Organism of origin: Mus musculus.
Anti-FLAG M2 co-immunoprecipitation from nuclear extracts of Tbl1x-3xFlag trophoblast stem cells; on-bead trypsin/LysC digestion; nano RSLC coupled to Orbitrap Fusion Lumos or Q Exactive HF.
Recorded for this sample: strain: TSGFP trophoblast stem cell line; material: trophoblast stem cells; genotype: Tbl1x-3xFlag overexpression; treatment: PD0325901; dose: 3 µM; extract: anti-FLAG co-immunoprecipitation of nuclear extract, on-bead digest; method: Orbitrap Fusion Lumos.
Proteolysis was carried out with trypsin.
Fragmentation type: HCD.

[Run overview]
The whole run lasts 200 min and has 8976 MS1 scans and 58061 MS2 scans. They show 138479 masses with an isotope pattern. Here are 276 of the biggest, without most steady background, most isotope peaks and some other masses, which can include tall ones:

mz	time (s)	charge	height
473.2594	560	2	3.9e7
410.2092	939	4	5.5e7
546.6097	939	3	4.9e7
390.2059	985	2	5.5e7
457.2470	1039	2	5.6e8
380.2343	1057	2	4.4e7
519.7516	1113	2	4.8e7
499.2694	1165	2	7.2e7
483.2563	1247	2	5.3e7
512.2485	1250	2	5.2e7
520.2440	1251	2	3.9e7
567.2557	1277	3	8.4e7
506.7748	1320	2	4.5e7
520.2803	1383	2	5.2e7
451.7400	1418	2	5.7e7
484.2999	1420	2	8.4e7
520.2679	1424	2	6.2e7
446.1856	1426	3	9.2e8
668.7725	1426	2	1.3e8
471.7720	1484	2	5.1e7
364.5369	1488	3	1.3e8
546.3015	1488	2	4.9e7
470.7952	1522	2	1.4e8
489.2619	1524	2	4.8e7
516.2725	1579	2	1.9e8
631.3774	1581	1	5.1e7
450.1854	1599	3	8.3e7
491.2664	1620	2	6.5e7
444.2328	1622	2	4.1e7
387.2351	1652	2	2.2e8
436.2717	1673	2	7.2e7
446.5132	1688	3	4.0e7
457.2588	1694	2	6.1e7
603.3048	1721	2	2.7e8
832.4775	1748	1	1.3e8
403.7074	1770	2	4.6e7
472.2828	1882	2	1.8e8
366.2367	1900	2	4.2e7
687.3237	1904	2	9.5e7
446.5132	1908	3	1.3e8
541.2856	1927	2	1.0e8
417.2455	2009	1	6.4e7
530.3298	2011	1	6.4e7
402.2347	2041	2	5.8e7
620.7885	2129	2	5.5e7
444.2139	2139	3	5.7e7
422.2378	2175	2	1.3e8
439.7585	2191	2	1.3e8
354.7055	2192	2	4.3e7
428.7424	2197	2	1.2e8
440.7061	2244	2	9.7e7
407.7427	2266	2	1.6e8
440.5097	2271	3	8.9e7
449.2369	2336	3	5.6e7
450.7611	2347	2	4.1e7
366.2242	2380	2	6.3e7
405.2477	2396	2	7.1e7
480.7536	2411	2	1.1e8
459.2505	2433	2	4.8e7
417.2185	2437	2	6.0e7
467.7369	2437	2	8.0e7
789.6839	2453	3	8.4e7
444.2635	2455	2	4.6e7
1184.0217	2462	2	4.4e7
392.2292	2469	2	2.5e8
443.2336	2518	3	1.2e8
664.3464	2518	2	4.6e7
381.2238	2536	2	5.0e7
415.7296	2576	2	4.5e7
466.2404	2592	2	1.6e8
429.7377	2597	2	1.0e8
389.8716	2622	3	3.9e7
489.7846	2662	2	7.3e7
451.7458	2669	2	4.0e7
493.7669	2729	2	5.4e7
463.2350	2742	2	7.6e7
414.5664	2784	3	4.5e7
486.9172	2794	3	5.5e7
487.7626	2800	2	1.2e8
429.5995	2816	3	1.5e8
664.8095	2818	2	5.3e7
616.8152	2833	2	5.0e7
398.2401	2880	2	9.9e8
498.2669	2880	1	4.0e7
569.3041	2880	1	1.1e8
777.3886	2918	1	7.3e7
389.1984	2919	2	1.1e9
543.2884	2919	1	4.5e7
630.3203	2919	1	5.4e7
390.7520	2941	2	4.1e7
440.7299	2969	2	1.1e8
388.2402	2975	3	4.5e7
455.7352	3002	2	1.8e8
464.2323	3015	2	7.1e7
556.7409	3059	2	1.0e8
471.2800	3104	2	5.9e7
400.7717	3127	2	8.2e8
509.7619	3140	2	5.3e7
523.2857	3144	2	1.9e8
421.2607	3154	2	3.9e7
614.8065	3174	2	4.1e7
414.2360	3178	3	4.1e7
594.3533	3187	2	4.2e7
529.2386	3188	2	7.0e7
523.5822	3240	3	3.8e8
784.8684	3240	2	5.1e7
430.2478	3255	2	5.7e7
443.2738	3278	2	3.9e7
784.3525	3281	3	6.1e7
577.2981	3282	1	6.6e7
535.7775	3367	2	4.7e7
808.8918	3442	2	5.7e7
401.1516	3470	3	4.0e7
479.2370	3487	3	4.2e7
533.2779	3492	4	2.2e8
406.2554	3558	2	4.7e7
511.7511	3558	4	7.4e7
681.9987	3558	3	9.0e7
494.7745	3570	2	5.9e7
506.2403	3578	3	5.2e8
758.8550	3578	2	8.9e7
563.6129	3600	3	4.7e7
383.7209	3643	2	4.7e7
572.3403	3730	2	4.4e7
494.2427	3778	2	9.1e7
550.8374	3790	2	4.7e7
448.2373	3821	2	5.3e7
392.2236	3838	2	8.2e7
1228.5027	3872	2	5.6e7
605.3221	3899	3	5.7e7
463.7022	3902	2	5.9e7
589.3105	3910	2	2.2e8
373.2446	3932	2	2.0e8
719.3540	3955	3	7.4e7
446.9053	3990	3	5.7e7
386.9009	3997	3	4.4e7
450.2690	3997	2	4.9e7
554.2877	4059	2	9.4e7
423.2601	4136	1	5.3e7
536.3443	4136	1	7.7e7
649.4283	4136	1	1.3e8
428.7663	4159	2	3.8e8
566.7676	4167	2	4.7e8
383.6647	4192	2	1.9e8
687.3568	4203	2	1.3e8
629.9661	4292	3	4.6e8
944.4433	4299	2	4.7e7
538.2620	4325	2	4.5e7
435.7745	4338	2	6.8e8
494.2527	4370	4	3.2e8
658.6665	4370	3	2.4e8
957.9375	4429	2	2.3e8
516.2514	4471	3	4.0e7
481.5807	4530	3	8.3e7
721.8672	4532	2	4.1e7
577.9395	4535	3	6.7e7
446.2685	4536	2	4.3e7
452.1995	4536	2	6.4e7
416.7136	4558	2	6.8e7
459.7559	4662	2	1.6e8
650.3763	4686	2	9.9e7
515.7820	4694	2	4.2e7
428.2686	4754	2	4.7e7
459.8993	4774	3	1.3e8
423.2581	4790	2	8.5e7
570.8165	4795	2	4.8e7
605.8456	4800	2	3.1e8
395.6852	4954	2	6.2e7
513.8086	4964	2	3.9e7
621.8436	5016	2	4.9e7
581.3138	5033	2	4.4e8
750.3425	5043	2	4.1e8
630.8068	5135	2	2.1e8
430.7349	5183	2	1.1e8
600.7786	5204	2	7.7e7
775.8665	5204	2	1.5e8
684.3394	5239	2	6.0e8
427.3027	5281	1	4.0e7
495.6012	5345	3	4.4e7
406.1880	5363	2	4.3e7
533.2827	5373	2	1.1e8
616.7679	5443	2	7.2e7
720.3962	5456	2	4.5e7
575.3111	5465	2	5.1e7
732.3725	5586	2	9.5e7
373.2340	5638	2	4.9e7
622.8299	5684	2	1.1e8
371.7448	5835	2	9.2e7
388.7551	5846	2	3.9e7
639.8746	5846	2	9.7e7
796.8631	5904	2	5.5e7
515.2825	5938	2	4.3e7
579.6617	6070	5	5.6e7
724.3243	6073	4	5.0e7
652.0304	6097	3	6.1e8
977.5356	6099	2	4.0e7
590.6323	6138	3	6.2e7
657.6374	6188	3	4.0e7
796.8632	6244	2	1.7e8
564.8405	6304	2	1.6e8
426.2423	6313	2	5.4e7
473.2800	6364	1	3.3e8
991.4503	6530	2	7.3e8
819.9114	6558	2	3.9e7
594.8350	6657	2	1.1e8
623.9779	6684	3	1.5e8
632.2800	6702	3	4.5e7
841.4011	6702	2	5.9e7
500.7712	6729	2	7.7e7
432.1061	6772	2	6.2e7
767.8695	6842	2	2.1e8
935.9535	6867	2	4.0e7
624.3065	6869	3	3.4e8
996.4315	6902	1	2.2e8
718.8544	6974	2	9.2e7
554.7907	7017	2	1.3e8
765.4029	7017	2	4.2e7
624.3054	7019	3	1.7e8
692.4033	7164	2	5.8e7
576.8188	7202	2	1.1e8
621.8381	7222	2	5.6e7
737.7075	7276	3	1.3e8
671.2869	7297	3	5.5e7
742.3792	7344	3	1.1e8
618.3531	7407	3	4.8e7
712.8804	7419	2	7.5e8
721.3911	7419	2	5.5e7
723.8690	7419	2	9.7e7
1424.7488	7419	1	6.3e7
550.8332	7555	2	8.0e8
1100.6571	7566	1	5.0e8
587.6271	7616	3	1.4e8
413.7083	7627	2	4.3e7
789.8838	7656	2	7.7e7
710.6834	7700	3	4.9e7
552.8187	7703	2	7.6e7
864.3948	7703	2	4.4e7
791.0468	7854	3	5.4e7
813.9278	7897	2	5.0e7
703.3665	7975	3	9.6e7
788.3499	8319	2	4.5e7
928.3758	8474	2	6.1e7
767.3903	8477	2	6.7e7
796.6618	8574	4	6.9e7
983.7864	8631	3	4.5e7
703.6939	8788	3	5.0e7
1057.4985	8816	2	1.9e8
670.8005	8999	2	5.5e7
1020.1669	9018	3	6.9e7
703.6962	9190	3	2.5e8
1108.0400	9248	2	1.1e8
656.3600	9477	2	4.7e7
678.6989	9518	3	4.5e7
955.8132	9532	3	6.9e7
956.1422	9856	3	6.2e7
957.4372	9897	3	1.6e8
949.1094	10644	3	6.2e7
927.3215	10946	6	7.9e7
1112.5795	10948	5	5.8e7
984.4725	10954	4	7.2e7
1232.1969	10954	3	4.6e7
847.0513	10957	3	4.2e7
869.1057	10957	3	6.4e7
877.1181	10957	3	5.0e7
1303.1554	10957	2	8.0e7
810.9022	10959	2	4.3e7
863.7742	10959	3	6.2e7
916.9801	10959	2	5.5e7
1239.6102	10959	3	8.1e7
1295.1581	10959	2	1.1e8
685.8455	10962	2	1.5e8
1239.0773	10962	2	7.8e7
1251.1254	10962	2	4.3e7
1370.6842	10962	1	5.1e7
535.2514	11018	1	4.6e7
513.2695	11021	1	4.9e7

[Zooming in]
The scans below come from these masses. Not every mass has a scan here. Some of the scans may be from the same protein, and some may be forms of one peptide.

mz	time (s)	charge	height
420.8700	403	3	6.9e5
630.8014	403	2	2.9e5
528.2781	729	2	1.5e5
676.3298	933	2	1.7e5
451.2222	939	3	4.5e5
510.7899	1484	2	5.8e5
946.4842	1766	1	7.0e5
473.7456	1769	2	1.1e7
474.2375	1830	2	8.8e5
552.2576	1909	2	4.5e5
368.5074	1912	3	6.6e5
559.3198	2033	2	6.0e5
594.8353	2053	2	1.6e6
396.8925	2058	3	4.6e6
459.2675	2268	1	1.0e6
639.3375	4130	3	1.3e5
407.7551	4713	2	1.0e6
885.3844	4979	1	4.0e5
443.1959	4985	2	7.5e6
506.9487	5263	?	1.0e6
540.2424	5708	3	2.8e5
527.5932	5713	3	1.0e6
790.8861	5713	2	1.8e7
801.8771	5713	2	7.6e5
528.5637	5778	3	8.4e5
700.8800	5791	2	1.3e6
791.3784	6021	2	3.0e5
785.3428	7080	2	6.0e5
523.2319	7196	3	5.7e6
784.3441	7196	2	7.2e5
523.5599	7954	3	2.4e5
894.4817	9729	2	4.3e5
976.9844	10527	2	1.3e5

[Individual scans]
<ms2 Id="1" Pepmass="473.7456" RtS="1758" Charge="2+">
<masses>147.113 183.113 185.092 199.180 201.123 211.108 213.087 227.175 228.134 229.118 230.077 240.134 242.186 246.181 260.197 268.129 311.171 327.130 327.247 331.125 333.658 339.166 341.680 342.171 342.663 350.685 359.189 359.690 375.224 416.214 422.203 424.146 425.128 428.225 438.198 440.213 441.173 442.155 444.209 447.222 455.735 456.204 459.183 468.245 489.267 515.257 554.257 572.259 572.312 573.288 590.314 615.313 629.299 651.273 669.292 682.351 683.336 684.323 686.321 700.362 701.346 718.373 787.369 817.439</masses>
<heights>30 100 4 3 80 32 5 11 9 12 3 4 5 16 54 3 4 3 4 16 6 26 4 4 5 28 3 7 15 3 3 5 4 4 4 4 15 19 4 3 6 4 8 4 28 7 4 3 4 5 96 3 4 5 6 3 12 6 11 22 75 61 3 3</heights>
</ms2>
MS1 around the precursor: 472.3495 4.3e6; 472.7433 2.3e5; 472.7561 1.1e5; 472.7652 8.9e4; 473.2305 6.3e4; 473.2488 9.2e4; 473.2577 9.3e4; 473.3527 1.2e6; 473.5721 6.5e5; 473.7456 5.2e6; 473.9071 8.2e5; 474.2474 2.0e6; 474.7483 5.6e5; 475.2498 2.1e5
Match: EVQTNDLK
Confidence: 99%
Interpreted peaks: y5 590.314, a2 201.123, y6-NH3 701.346, y6 718.373, y2 260.197, b2-H2O 211.108, y1 147.113, y4 489.267, y6-H2O++ 350.685, b3-H2O 339.166, y6-H2O 700.362, int TND 331.125, y3 375.224, b2 229.118, int VQ 228.134, int QTND 459.183, y6++ 359.690, y2-H2O 242.186, y5-NH3 573.288, int TNDL 444.209, b4-H2O 440.213, b5-H2O 554.257, int ND 230.077, y7 817.439

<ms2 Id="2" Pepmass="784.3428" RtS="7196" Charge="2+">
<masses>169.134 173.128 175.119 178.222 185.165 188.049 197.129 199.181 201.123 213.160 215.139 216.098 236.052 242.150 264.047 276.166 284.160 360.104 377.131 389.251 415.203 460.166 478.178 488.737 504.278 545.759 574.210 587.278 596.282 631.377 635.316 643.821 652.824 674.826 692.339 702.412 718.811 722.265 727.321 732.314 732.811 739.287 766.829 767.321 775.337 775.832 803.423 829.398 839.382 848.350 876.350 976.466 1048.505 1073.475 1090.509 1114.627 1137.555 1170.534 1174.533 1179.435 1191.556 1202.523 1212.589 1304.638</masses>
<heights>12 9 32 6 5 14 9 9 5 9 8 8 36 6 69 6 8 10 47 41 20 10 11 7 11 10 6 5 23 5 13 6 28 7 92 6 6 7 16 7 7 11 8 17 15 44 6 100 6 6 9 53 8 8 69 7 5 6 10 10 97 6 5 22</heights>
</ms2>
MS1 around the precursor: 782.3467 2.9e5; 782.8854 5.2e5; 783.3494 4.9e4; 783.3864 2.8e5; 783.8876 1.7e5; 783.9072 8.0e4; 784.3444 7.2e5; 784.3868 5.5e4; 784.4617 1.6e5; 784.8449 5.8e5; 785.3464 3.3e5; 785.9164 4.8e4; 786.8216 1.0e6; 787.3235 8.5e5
Match: NC[+45.9877]LTNFHGMDLTR
Confidence: 99%
Interpreted peaks: y7 829.398, y10 1191.556, y6 692.339, b2 264.047, y9 1090.509, y8 976.466, b3 377.131, prec-NH3++ 775.832, y3 389.251, a2 236.052, y1 175.119, y11++ 652.824, y10++ 596.282, y11 1304.638, y7++ 415.203, y12++ 727.321, prec-H2O++ 775.337, y5 635.316, b4 478.178, b6 739.287, y4 504.278, y9++ 545.759, b10 1179.435, b4-H2O 460.166, y10-NH3 1174.533, b3-NH3 360.104, b7 876.350, int LT-H2O 197.129, int TN 216.098, int LT 215.139, y9-NH3 1073.475, b6-NH3 722.265, y8++ 488.737, y11-H2O++ 643.821, a7 848.350, b5-H2O 574.210, y12-NH3++ 718.811, y2 276.166, y10-H2O++ 587.278

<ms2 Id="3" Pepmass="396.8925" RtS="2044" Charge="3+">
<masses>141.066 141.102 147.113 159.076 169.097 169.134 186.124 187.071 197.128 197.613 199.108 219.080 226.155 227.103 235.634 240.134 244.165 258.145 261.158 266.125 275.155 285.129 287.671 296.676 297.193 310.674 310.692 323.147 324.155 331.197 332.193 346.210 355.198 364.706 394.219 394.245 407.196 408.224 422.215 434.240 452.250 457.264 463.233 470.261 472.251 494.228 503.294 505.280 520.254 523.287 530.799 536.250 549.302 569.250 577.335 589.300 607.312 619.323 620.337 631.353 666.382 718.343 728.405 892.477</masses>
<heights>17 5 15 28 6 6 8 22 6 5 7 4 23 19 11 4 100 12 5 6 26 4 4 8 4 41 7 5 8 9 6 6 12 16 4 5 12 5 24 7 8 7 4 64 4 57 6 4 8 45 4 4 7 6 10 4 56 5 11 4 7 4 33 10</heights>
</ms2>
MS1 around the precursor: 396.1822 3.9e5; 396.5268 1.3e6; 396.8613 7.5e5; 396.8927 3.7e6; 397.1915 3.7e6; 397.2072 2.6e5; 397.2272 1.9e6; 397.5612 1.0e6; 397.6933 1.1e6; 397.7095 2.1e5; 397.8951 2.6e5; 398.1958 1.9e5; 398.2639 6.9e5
Match: APKPEPVPEPK
Confidence: 99%
Interpreted peaks: y2 244.165, y4 470.261, b5 523.287, b6++ 310.674, y2-H2O 226.155, y1 147.113, y3-H2O 355.198, y4++ 235.634, b6 620.337, y8 892.477, int PEP 324.155, y4-H2O 452.250, int PKPEP 549.302, y6 666.382, b2 169.097, b4 394.245, a2 141.102, b3 297.193, b5-H2O 505.280

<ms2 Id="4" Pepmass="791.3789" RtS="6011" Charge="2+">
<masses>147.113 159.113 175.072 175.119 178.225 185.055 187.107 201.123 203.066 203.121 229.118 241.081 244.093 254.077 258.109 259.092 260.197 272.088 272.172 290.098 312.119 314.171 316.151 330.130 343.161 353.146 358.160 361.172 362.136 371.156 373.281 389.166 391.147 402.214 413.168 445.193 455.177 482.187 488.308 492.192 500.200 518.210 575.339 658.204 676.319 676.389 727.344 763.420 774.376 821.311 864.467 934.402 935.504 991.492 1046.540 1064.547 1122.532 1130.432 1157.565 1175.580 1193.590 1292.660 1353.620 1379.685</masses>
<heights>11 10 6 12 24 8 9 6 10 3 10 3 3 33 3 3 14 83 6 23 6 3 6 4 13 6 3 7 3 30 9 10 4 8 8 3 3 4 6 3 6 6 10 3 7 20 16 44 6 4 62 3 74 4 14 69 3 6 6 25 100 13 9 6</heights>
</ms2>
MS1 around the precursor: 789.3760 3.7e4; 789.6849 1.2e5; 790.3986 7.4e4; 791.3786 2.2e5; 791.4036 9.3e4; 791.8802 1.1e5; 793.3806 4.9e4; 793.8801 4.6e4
Match: DSSVQ[+0.9840]EATSTSDILK
Confidence: 99%
Interpreted peaks: y11 1193.590, b3-H2O 272.088, y9 935.504, y10 1064.547, y8 864.467, y7 763.420, b4-H2O 371.156, y11-H2O 1175.580, b3 290.098, y6 676.389, y10-H2O 1046.540, y2 260.197, y12 1292.660, y1 147.113, int SV-CO 159.113, b2 203.066, int VQ[+0.9840] 229.118, b4 389.166, y5 575.339, int SV 187.107, y3 373.281, b2-H2O 185.055, a4 361.172, y4 488.308, int VQ[+0.9840]-CO 201.123, y13 1379.685, b5 518.210, b5-H2O 500.200, int SVQ[+0.9840] 316.151, int Q[+0.9840]EA-H2O 312.119, a2 175.072, int STSD 391.147, int Q[+0.9840]EA 330.130, int Q[+0.9840]E 259.092, int SVQ[+0.9840]E 445.193, int VQ[+0.9840]E 358.160, int Q[+0.9840]E-H2O 241.081

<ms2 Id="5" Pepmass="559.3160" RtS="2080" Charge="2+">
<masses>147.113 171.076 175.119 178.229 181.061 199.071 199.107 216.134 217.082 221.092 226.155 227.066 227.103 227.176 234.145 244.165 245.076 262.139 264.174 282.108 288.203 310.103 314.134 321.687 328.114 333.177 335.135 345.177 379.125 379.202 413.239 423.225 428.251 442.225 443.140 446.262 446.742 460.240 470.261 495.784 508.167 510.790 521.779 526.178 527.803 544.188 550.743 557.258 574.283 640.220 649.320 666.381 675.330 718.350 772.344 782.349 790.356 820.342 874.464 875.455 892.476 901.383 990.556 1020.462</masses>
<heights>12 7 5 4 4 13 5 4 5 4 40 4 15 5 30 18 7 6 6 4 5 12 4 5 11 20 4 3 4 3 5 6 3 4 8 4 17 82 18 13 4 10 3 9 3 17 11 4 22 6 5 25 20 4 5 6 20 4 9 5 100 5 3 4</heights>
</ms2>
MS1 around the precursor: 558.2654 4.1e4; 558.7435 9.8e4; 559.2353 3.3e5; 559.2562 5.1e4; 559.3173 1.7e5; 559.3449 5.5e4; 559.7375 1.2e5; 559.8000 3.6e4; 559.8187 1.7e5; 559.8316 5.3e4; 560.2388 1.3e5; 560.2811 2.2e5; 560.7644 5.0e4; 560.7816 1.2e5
Compared with scan 3, this peptide measures about 71.04 Da lighter. Recurring here: that scan's y1, y2, y4, y6 and y8. Shifted by that mass: scan 3's b3 to 226.155 (b2 here).
Match: PKPEPVPEPK
Confidence: 99%
Interpreted peaks: y8 892.476, b2 226.155, y6 666.381, y4 470.261, y2 244.165, y8++ 446.742, y1 147.113, y9++ 510.790, b8 874.464, int PEPV 423.225, y8-NH3 875.455, int PEPVPE 649.320

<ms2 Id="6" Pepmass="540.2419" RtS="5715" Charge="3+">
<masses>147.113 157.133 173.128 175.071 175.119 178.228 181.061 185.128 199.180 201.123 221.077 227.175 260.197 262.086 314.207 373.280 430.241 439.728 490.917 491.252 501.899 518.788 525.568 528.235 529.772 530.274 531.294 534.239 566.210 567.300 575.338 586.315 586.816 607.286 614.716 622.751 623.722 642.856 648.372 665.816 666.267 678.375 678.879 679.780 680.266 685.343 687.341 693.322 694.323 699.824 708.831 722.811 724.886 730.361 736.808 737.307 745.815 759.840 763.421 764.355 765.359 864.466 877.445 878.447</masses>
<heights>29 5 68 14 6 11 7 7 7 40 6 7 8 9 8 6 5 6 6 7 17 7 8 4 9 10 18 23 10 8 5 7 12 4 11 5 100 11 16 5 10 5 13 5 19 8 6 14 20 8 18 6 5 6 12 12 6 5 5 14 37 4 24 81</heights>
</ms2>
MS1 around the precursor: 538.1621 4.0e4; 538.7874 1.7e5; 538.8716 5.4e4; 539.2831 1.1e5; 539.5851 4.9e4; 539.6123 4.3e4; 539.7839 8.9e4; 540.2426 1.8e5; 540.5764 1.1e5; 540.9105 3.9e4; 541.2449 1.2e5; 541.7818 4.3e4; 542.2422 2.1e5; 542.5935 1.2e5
Match: DSSVQEATSTSDILK with a calcium ion in place of two protons (+37.947 Da) (unlocalised)
Confidence: 40%
Interpreted peaks: y1 147.113, prec-H2O+++ 534.239, y13++ 708.831, y14+++ 501.899, a2 175.071, y13-H2O++ 699.824, y2 260.197, y3 373.280, y7 763.421, y5 575.338, y8 864.466

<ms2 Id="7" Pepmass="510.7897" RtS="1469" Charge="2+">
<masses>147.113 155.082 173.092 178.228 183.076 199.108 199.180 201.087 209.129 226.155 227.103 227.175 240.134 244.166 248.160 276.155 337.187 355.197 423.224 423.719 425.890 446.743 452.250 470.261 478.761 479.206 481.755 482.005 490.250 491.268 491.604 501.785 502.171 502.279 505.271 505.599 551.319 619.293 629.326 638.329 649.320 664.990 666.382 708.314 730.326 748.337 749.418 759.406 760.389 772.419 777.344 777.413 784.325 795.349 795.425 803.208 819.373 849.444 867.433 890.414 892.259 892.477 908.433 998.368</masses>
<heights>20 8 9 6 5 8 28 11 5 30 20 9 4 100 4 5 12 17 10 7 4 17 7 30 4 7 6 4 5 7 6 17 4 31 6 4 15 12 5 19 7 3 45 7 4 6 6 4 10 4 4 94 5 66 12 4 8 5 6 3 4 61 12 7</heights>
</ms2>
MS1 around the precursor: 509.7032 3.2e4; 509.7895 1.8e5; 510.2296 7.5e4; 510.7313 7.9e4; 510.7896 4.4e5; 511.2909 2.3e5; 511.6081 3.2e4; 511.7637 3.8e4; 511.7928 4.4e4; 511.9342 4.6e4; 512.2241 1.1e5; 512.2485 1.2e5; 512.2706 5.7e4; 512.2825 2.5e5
Compared with scan 5, this peptide measures about 97.05 Da lighter. The peaks in common include scan 5's y1, y2, y4, y6, y8 and y8++. Shifted by that mass: scan 5's b8 to 777.413 (b7 here).
Match: KPEPVPEPK
Confidence: 99%
Interpreted peaks: y2 244.166, b7 777.413, y8 892.477, y6 666.382, prec-NH3++ 502.279, b2 226.155, y4 470.261, y1 147.113, int PE 227.103, y8++ 446.743, b3 355.197, prec-H2O++ 501.785, b5 551.319, y7 795.425, b3-H2O 337.187, b7-NH3 760.389, int PEPV 423.224, int PE-CO 199.108, b4 452.250, int PEPVPE 649.320, a7 749.418, b2-NH3 209.129, b7-H2O 759.406

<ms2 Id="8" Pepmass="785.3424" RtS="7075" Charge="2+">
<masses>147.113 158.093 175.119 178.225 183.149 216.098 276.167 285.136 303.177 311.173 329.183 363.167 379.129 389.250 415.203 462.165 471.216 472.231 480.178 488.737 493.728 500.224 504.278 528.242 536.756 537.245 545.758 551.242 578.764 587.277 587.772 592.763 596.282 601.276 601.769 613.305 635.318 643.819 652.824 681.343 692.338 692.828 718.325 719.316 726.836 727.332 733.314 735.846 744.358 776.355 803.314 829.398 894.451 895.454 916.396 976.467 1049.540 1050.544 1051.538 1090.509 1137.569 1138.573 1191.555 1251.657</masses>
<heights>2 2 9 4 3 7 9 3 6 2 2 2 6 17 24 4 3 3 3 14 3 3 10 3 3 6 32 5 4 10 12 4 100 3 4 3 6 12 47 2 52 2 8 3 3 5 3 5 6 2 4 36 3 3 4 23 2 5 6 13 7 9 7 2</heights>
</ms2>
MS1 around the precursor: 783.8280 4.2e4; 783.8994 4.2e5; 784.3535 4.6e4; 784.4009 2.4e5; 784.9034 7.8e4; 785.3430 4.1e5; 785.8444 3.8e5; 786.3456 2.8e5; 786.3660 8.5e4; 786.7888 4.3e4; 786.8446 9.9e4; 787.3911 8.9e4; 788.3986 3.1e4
Compared with scan 2, the neutral mass is about 2.00 Da heavier. The peaks in common include scan 2's y7++, y8, y8++, y9, y9++, y10, y10++ and y11++. Moved by the same mass: scan 2's b3 to 379.129, b4 to 480.178.
Match: NC[+47.9847]LTNFHGMDLTR
Confidence: 90%
Interpreted peaks: y10++ 596.282, y6 692.338, y11++ 652.824, y7 829.398, y9++ 545.758, y7++ 415.203, y8 976.467, y3 389.250, y8++ 488.737, y9 1090.509, y10-NH3++ 587.772, y11-H2O++ 643.819, y10-H2O++ 587.277, y4 504.278, y1 175.119, y2 276.167, int TN 216.098, y10 1191.555, y5 635.318, y9-NH3++ 537.245, b3 379.129, b4-H2O 462.165, int TNFH 500.224, y12-H2O++ 719.316, b4 480.178, y9-H2O++ 536.756, int FH 285.136, int LTN-H2O 311.173, int TNF 363.167, y1-NH3 158.093, int LTN 329.183

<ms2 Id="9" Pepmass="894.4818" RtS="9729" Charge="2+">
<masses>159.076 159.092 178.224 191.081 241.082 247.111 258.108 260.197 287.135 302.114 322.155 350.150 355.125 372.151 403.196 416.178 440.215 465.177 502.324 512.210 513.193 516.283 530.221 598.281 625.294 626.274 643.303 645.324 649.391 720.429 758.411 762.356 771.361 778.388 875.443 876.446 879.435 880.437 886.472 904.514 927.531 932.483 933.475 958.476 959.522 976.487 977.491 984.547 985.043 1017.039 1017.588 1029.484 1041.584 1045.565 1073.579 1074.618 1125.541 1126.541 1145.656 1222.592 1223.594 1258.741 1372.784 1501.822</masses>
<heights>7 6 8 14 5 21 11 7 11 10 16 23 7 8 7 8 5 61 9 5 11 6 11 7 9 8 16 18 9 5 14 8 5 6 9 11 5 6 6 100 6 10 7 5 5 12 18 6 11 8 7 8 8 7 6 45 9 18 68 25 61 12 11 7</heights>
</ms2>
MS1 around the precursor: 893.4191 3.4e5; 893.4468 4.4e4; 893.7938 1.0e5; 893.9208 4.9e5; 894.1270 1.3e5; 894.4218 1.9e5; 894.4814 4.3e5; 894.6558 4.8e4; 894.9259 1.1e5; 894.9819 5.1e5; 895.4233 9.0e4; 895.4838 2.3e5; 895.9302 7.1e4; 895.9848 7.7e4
Match: SAQENIAGIPSAFLELK
Confidence: 99%
Interpreted peaks: y8 904.514, y11 1145.656, y10 1074.618, int PSAFLE 645.324, b6 643.303, y12 1258.741, b5 530.221, y13 1372.784, b3 287.135, int QE 258.108, b5-NH3 513.193, y4 502.324, b6-H2O 625.294, y5 649.391, b6-NH3 626.274, b4 416.178, int QEN 372.151, b2 159.076, y14 1501.822, y2 260.197, int PSAF 403.196, int PSAFL 516.283, y6 720.429, b8 771.361, b5-H2O 512.210

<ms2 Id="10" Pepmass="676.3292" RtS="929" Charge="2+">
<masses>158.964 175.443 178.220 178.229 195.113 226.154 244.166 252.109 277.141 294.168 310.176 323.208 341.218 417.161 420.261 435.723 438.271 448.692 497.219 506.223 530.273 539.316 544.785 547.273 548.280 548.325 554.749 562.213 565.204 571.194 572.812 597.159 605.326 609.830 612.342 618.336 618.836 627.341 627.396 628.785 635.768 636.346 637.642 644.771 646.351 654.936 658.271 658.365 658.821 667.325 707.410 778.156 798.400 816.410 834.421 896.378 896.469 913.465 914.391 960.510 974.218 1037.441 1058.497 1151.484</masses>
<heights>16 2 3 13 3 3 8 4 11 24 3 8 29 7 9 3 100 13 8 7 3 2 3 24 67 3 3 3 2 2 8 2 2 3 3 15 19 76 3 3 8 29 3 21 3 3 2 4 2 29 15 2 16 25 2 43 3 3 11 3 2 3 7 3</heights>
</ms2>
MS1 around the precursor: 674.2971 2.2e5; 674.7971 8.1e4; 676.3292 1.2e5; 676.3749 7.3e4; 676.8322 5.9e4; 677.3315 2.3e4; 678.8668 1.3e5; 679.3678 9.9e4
Match: HRPSS[+79.9663]PATPPPK
Confidence: 85%
Could also be: HRPS[+79.9663]SPATPPPK (15%)
Interpreted peaks (top candidate): y4 438.271, prec-H3PO4++ 627.341, b8-H2O 896.378, y3 341.218, prec-H2O++ 667.325, b8-H3PO4 816.410, b5-H3PO4 547.273, b2 294.168, y7 707.410, b8-H2O++ 448.692, b8 914.391, b2-NH3 277.141, y4-H2O 420.261, b9-H2O++ 497.219, y2 244.166, y3-H2O 323.208, y10 1058.497, b9++ 506.223, b10++ 554.749, int PP 195.113, y2-H2O 226.154, y10-H3PO4 960.510, b9-H3PO4 913.465, y5 539.316

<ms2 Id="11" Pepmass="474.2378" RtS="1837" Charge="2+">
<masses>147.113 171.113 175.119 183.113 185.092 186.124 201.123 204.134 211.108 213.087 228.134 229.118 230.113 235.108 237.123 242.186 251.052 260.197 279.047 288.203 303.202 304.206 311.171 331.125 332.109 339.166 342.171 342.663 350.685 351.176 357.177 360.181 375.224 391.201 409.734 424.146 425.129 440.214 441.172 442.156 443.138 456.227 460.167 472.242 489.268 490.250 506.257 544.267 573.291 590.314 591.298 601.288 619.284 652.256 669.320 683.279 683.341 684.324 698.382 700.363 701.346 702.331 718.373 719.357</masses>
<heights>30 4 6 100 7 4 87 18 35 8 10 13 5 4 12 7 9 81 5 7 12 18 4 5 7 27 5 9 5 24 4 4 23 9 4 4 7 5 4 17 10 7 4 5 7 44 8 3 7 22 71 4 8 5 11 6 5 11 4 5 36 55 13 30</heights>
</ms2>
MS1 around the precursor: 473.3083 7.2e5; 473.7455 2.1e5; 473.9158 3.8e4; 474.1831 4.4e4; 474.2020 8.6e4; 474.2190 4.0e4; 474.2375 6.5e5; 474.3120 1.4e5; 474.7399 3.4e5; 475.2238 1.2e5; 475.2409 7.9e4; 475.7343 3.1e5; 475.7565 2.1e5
Against scan 1, this peptide measures about 0.98 Da heavier. Shared peaks include that scan's b2, y1, y2 and y3. Moved by the same mass, divided by the ion's charge: scan 1's y4 to 490.250, y5 to 591.298, y6 to 719.357, y6++ to 360.181.
Match: EVQTN[+0.9840]DLK
Confidence: 99%
Interpreted peaks: a2 201.123, y2 260.197, y5 591.298, y6-NH3 702.331, y4 490.250, y6-H2O 701.346, b2-H2O 211.108, y1 147.113, y6 719.357, b3-H2O 339.166, y6-H2O++ 351.176, y3 375.224, b2 229.118, int VQ 228.134, y5-H2O 573.291, int TN[+0.9840]D 332.109, y2-H2O 242.186, y4-H2O 472.242, b4-H2O 440.214, int QT 230.113, y6++ 360.181, int QTN[+0.9840]D 460.167, b3 357.177

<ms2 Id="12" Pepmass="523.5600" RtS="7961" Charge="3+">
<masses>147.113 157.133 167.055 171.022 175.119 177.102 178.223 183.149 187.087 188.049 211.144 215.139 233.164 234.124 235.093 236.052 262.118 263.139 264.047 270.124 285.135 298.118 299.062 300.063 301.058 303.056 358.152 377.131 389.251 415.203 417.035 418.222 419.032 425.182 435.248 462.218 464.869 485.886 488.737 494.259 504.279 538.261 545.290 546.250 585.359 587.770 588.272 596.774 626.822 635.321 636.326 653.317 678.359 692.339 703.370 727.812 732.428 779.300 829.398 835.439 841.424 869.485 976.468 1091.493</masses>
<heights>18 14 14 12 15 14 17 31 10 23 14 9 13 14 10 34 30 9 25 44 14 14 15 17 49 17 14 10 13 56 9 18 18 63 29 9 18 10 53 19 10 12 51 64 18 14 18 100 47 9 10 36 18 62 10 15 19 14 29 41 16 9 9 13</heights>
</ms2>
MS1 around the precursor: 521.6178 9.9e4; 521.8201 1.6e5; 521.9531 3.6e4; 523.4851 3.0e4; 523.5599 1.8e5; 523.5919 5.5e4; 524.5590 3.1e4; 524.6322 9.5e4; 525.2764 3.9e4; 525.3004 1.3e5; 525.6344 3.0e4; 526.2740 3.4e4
Compared with scan 2, this peptide measures about 0.99 Da heavier. Shared peaks include that scan's y3, y4, y5, y6, y7, y7++, y8 and y8++. Moved by the same mass, divided by the ion's charge: that scan's y9 to 1091.493, y9++ to 546.250, y10++ to 596.774, y11++ to 653.317, y12++ to 727.812.
Match: NC[+45.9877]LTN[+0.9840]FHGMDLTR
Confidence: 99%
Interpreted peaks: y10++ 596.774, y9++ 546.250, y6 692.339, y7++ 415.203, y8++ 488.737, y11++ 653.317, a2 236.052, y7 829.398, b2 264.047, y10-H2O++ isotope 588.272, y1 175.119, y12++ 727.812, y10-H2O++ 587.770, y9 1091.493, y3 389.251, y4 504.279, b3 377.131, y5 635.321, y8 976.468

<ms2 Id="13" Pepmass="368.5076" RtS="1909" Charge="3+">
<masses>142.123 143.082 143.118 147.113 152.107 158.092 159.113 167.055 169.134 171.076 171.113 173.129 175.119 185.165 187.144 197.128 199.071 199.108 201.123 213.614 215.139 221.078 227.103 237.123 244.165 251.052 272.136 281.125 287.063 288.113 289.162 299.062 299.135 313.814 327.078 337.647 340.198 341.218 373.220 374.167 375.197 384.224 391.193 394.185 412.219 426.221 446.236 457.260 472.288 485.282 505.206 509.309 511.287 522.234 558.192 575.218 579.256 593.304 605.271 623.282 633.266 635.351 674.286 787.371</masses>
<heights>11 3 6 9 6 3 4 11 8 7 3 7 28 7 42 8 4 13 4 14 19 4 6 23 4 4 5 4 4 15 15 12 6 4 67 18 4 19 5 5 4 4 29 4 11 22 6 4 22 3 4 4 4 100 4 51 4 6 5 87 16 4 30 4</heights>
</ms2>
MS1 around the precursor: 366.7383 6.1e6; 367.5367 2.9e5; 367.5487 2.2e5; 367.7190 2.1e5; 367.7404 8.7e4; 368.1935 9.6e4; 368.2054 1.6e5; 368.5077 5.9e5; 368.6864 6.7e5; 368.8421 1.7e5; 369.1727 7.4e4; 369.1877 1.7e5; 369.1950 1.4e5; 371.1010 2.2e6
Match: QSTIVC[+45.9877]HNR
Confidence: 99%
Interpreted peaks: y4 575.218, y5 674.286, y1 175.119, y3 426.221, y5++ 337.647, y2 289.162, y4++ 288.113, y3++ 213.614, b4-H2O 412.219, b3-H2O 299.135, y2-NH3 272.136, y6 787.371, y4-NH3 558.192, y6++ 394.185, b2-NH3 199.071, b5-H2O 511.287, y1-NH3 158.092

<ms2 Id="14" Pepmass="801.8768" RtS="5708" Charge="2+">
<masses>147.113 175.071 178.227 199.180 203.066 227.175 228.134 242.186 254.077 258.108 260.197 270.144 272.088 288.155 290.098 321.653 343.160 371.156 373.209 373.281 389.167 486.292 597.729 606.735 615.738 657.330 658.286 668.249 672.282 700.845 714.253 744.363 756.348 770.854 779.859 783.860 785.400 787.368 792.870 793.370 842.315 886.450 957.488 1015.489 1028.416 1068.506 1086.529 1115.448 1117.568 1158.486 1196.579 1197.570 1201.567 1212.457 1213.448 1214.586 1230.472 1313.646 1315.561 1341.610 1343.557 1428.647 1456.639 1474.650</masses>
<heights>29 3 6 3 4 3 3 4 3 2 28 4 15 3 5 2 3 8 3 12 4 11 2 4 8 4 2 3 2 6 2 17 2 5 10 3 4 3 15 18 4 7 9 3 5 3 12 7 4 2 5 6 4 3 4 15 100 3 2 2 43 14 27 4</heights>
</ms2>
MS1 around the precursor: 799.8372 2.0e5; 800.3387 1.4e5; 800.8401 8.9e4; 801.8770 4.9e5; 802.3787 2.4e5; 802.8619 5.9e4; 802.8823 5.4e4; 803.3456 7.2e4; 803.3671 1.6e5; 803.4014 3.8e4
Match: not identified

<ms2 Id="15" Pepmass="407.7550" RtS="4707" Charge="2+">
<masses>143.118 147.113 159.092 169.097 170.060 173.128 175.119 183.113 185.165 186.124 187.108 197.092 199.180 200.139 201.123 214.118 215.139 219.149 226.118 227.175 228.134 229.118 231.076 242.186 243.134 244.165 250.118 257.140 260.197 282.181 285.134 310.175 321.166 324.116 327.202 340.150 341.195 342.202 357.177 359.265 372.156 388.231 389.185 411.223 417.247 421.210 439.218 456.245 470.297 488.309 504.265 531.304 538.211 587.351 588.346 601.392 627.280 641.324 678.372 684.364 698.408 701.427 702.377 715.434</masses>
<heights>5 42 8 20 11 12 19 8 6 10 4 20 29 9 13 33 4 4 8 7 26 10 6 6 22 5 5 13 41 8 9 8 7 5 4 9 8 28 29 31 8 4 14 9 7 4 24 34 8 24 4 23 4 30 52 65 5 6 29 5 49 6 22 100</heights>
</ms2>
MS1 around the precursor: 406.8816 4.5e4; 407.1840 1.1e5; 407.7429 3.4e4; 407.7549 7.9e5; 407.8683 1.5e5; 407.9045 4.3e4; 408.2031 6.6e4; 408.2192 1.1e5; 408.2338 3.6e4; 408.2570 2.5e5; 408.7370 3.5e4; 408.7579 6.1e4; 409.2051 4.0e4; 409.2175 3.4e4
Match: VNLEVIK
Confidence: 99%
Interpreted peaks: y6 715.434, y5 601.392, y6-NH3 698.408, y1 147.113, y2 260.197, b4 456.245, b2 214.118, y3 359.265, int NLE 357.177, int LEV 342.202, int NL 228.134, y4 488.309, b4-NH3 439.218, int LE 243.134, b2-NH3 197.092, int EV-CO 201.123, a2 186.124, int EV 229.118, int NL-CO 200.139, y4-H2O 470.297, b3-NH3 310.175, y2-H2O 242.186, b3 327.202, int LE-CO 215.139

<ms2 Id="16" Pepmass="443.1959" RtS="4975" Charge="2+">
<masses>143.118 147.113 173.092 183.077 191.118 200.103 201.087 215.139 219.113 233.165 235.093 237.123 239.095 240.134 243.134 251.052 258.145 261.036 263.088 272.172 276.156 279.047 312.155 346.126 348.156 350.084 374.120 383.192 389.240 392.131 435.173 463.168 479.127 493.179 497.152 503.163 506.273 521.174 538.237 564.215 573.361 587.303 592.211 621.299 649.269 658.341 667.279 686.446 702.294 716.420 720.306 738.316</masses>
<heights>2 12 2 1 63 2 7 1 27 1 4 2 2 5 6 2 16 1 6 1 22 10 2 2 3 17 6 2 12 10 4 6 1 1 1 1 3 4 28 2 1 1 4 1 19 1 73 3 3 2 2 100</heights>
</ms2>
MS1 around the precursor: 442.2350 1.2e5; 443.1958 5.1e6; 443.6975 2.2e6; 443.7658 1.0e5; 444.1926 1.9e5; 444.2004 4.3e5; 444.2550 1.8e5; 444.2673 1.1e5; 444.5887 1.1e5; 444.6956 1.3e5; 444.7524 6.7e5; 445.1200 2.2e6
Match: FAEC[+45.9877]LEK
Confidence: 99%
Interpreted peaks: y6 738.316, y5 667.279, a2 191.118, y4 538.237, b2 219.113, y2 276.156, y5-H2O 649.269, int AEC[+45.9877] 350.084, y2-H2O 258.145, y1 147.113, y3 389.240, int EC[+45.9877]L 392.131, int EC[+45.9877] 279.047, int AE 201.087, int AEC[+45.9877]L 463.168, int LE 243.134, int C[+45.9877]L 263.088, int EC[+45.9877]L-H2O 374.120, int C[+45.9877]L-CO 235.093, int EC[+45.9877]LE 521.174, b3 348.156, int EC[+45.9877]-CO 251.052, y6-H2O 720.306, int AE-CO 173.092, b4 497.152, int LE-CO 215.139, int AE-H2O 183.077, int EC[+45.9877]-H2O 261.036

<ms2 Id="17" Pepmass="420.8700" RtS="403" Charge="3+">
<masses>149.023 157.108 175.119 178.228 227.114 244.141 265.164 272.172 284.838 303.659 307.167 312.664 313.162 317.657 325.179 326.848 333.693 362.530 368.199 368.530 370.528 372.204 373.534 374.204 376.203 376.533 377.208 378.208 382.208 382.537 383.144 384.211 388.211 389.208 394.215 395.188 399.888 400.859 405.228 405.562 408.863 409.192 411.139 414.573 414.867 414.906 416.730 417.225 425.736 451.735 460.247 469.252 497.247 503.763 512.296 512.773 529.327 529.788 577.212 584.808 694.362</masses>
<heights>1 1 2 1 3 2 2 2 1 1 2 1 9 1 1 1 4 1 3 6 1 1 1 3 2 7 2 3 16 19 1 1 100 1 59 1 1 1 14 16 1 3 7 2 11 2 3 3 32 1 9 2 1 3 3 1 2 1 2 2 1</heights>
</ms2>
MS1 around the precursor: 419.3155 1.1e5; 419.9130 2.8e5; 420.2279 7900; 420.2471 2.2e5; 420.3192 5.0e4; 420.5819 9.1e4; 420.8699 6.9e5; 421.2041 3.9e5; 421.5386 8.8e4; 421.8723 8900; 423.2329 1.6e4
Match: SRS[+79.9663]PSHTRPR
Confidence: 99%
Interpreted peaks: prec-H3PO4+++ 388.211, y7++ 425.736, prec-H2O+++ 414.867, b3-H3PO4 313.162, y8-H3PO4++ 460.247, b3 411.139, y5++ 333.693, b2-NH3 227.114, y7-H2O++ 416.730, y4-NH3 512.296, y7-NH3++ 417.225, y2 272.172, y6++ 377.208, y4++ 265.164, y1 175.119, b2 244.141, b5-H2O 577.212, y5-NH3++ 325.179, a3 383.144, b5-H3PO4 497.247, y1-H2O 157.108, b6-H3PO4++ 317.657

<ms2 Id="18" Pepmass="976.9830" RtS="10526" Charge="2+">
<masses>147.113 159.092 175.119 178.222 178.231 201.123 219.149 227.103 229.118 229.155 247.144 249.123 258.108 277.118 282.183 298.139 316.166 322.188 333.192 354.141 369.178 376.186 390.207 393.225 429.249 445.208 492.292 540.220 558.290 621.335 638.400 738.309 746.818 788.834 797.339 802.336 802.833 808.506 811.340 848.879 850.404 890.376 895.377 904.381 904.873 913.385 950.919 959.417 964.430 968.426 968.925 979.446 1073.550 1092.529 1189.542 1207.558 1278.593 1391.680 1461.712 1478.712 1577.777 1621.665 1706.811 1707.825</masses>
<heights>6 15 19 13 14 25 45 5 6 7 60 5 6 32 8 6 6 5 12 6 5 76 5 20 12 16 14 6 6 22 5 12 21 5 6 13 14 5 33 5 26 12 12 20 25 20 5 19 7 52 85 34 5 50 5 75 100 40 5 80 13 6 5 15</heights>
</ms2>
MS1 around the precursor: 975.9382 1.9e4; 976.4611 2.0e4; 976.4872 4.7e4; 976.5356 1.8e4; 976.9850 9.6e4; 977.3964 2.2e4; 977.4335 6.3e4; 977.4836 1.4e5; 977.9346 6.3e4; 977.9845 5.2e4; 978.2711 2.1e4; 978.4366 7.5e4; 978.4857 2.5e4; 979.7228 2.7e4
Match: VFEVSLADLQ[+0.9840]NDEVAFR
Confidence: 98%
Interpreted peaks: y11 1278.593, y13 1478.712, b3 376.186, y10 1207.558, b2 247.144, y9 1092.529, a2 219.149, y12 1391.680, y8 979.446, int FE 277.118, y7 850.404, int SL 201.123, y5 621.335, y3 393.225, y1 175.119, y4 492.292, y14 1577.777, int EV 229.118, y2 322.188, int FE-CO 249.123, y10-H2O 1189.542, y15 1706.811

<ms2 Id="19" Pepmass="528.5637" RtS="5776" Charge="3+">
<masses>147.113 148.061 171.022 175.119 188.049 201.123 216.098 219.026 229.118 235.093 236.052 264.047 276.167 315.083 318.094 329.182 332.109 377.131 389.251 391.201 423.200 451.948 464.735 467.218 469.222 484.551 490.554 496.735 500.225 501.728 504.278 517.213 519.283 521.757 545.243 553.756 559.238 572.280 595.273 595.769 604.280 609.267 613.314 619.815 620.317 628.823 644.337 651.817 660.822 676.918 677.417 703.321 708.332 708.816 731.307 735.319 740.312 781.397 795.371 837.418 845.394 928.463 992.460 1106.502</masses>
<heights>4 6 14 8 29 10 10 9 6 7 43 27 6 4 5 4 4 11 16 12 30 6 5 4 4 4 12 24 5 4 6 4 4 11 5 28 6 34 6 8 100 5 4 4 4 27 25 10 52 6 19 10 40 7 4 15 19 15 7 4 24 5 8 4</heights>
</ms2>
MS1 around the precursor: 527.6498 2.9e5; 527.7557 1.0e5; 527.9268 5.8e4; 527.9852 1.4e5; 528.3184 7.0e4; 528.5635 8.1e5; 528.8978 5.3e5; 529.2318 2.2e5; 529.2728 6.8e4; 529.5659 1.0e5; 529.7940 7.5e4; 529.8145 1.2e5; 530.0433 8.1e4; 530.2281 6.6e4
Relative to scan 2, this peptide measures about 16.00 Da heavier. Recurring here: scan 2's b2, b3, y1, y2, y3 and y4. Shifted by that mass, divided by the ion's charge: that scan's y6 to 708.332, y7 to 845.394, y7++ to 423.200, y8 to 992.460, y8++ to 496.735.
Match: NC[+45.9877]LTNFHGM[+15.9949]DLTR
Confidence: 99%
Interpreted peaks: y10++ 604.280, y11++ 660.822, a2 236.052, y6 708.332, y10-CH4SO++ 572.280, y7++ 423.200, y9++ 553.756, b2 264.047, y11-CH4SO++ 628.823, y6-CH4SO 644.337, y8++ 496.735, y7 845.394, y3 389.251, y7-CH4SO 781.397, y12++ 735.319, y7-CH4SO++ 391.201, b3 377.131, y9-CH4SO++ 521.757, int DL-CO 201.123, y12-CH4SO++ 703.321, int TN 216.098, y11-H2O++ 651.817, y10-NH3++ 595.769, y8 992.460, y1 175.119, y10-H2O++ 595.273, int DL 229.118, y4 504.278, y2 276.167, y8-CH4SO++ 464.735, y9-NH3++ 545.243, y8-CH4SO 928.463, int TNFH 500.225, y9 1106.502, int LTN 329.182

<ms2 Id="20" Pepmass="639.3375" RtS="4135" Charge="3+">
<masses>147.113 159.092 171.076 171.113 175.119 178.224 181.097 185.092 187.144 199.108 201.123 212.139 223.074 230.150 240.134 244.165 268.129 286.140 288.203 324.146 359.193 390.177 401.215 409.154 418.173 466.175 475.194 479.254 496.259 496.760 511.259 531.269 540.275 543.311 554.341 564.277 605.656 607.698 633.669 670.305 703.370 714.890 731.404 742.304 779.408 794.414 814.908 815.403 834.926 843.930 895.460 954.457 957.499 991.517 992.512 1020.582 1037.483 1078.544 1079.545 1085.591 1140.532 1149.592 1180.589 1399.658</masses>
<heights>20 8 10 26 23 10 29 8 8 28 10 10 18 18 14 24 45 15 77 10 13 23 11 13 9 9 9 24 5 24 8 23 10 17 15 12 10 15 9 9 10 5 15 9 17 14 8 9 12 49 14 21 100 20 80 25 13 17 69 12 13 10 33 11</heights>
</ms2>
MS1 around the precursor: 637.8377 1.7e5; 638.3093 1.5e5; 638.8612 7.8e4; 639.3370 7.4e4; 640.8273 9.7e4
Match: TKEEETLKPESQLDLR
Confidence: 99%
Interpreted peaks: y8 957.499, y2 288.203, y14++ 843.930, y8++ 479.254, y1 175.119, b2 230.150, y13++ 779.408, y6 731.404, b3 359.193, y9 1085.591, y14-H2O++ 834.926, b2-H2O 212.139, y15+++ 605.656, b14++ isotope 815.403, int PESQLD 670.305, b14++ 814.908, y12++ 714.890

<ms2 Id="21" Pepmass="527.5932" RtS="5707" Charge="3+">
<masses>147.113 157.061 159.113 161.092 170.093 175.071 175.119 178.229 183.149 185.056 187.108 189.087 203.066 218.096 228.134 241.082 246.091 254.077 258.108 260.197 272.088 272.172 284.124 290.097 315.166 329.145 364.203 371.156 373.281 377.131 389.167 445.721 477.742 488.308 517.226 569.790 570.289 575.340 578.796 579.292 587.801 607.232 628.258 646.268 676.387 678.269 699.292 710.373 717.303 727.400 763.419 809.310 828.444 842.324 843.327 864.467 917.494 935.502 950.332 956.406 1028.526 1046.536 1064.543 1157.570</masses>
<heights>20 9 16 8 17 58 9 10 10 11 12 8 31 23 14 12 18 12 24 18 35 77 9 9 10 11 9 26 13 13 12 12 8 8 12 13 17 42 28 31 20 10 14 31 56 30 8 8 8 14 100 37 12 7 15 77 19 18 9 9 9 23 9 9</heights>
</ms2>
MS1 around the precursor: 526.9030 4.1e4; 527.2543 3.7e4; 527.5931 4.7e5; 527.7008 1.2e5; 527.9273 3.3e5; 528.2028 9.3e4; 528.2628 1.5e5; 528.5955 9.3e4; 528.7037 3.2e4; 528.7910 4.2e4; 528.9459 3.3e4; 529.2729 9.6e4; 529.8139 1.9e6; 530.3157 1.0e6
Compared with scan 4, the neutral mass is about 0.99 Da lighter. The peaks in common include scan 4's y3, y4, y5, y6, y7, y8, y9 and y10. Shifted by that mass: scan 4's b5 to 517.226.
Match: DSSVQEATSTSDILK
Confidence: 99%
Interpreted peaks: y7 763.419, y8 864.467, a2 175.071, y6 676.387, y5 575.340, b3-H2O 272.088, b2 203.066, b6 646.268, b4-H2O 371.156, int QE 258.108, y10-H2O 1046.536, y11-H2O++ 587.801, y1 147.113, y9-H2O 917.494, y2 260.197, y9 935.502, int SV-CO 159.113, int VQ 228.134, b6-H2O 628.258, y3 373.281, int SV 187.108, b5 517.226, b4 389.167, int QEA 329.145, b2-H2O 185.056, int SVQ 315.166, b3 290.097, y10 1064.543, y4 488.308, b7 717.303, int TS-CO 161.092, int TS 189.087, b7-H2O 699.292
Looks chimeric with: NMMAAC[+45.9877]DPR/2 at m/z 527.70, with y1 175.119, b2 246.091, y2 272.172, b3 377.131, y5 607.232, y6 678.269, y7 809.310

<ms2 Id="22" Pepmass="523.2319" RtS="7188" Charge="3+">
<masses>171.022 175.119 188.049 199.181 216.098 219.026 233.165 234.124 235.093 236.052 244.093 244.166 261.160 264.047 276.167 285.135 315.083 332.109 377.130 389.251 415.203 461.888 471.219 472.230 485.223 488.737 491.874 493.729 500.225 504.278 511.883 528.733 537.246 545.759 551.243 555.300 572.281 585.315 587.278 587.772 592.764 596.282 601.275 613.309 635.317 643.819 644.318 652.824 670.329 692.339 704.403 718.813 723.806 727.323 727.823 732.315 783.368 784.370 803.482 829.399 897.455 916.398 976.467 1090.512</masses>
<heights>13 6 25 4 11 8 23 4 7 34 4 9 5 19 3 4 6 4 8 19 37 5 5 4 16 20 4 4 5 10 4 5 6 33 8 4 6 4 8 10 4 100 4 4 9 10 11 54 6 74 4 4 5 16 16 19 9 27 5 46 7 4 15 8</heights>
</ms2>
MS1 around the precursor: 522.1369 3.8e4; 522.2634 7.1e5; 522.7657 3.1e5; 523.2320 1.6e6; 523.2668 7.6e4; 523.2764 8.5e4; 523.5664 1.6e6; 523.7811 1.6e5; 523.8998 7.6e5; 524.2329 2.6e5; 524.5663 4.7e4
The same neutral mass as scan 2, in a different charge state and at about the same time. The peaks in common include that scan's y7++, y8, y8++, y9, y9++, y10++, y11++ and y12++.
Match: NC[+45.9877]LTNFHGMDLTR
Confidence: 99%
Interpreted peaks: y10++ 596.282, y6 692.339, y11++ 652.824, y7 829.399, y7++ 415.203, a2 236.052, y9++ 545.759, y8++ 488.737, b2 264.047, y3 389.251, y12++ isotope 727.823, y12++ 727.323, y8 976.467, y11-NH3++ 644.318, int TN 216.098, y10-NH3++ 587.772, y11-H2O++ 643.819, y4 504.278, y5 635.317, b3 377.130, y10-H2O++ 587.278, y9 1090.512, y9-NH3++ 537.246, y1 175.119, int TNFH 500.225, y12-NH3++ 718.813, int FH 285.135, y2 276.167

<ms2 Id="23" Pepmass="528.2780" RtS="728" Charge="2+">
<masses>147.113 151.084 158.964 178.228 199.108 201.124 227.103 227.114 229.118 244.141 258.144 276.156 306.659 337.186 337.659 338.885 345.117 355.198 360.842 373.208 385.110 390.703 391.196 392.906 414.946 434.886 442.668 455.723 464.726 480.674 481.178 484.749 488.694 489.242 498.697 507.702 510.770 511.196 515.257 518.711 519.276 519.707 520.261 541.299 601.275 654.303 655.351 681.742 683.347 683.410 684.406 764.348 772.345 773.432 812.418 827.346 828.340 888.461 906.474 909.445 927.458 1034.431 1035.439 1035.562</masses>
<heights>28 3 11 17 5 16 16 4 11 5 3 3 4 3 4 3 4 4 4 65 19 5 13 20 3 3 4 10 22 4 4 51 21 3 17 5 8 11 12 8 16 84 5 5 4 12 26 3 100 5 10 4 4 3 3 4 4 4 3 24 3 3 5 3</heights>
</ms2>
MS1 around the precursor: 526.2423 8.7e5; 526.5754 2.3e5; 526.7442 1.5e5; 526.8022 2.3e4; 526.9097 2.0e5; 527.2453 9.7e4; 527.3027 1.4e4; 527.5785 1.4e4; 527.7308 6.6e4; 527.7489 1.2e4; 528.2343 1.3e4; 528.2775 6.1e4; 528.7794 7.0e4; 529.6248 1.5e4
Match: SRSPSPAPEK
Confidence: 99%
Interpreted peaks: b7 683.347, y3 373.208, y1 147.113, a7 655.351, b9 909.445, prec-H2O++ 519.276, b5 515.257, b2 244.141, y5 541.299, b8++ 390.703, y3-H2O 355.198, b2-NH3 227.114, b6++ 306.659, y8 812.418, y2 276.156, y2-H2O 258.144

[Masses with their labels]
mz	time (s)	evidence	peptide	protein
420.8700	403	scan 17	SRS[+79.9663]PSHTRPR	Srrm1
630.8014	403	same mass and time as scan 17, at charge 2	SRS[+79.9663]PSHTRPR	Srrm1
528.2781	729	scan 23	SRSPSPAPEK	Srrm1
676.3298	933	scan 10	HRPSS[+79.9663]PATPPPK (site uncertain)	Srrm1
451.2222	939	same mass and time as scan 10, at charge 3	HRPSS[+79.9663]PATPPPK (site uncertain)	Srrm1
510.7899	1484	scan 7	KPEPVPEPK	Srrm1
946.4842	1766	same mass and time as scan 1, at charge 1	EVQTNDLK	Rps3a
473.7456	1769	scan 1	EVQTNDLK	Rps3a
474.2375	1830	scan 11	EVQTN[+0.9840]DLK	Rps3a
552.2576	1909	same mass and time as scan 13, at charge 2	QSTIVC[+45.9877]HNR	Ddb1
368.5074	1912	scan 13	QSTIVC[+45.9877]HNR	Ddb1
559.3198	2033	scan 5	PKPEPVPEPK	Srrm1
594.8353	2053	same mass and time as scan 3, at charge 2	APKPEPVPEPK	Srrm1
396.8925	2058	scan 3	APKPEPVPEPK	Srrm1
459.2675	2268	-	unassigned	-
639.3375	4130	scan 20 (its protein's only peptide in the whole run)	TKEEETLKPESQLDLR	Parp2 (rests on one peptide)
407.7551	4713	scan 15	VNLEVIK	Srrm1
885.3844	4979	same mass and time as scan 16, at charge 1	FAEC[+45.9877]LEK	Srrm1
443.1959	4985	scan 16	FAEC[+45.9877]LEK	Srrm1
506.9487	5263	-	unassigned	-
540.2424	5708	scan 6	DSSVQEATSTSDILK plus a calcium ion in place of two protons (+37.947 Da), site not determined (only a guess)	Srrm1, if the peptide is right
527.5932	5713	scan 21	DSSVQEATSTSDILK	Srrm1
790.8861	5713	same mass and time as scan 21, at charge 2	DSSVQEATSTSDILK	Srrm1
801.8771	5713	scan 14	unassigned	-
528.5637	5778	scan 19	NC[+45.9877]LTNFHGM[+15.9949]DLTR	Rps3a
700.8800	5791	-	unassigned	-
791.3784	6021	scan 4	DSSVQ[+0.9840]EATSTSDILK	Srrm1
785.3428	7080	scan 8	NC[+47.9847]LTNFHGMDLTR	Rps3a
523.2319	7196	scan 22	NC[+45.9877]LTNFHGMDLTR	Rps3a
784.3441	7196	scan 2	NC[+45.9877]LTNFHGMDLTR	Rps3a
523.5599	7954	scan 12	NC[+45.9877]LTN[+0.9840]FHGMDLTR	Rps3a
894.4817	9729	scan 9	SAQENIAGIPSAFLELK	Srrm1
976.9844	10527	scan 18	VFEVSLADLQ[+0.9840]NDEVAFR	Rps3a

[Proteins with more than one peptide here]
- Scans 1, 2, 8, 11, 12, 18, 19 and 22: 3 peptides of Small ribosomal subunit protein eS1 (Rps3a, P97351). These scans cover residues 66-82, 95-107 and 175-182 of its 264 residues.
- Scans 3, 4, 5, 7, 9, 10, 15, 16, 17, 21 and 23: 10 peptides of Serine/arginine repetitive matrix protein 1 (Srrm1, Q52KI8). These scans cover residues 30-36, 43-49, 111-127, 207-216, 232-257, 288-297 and 397-408 of its 946 residues. Scan 6 may belong here too.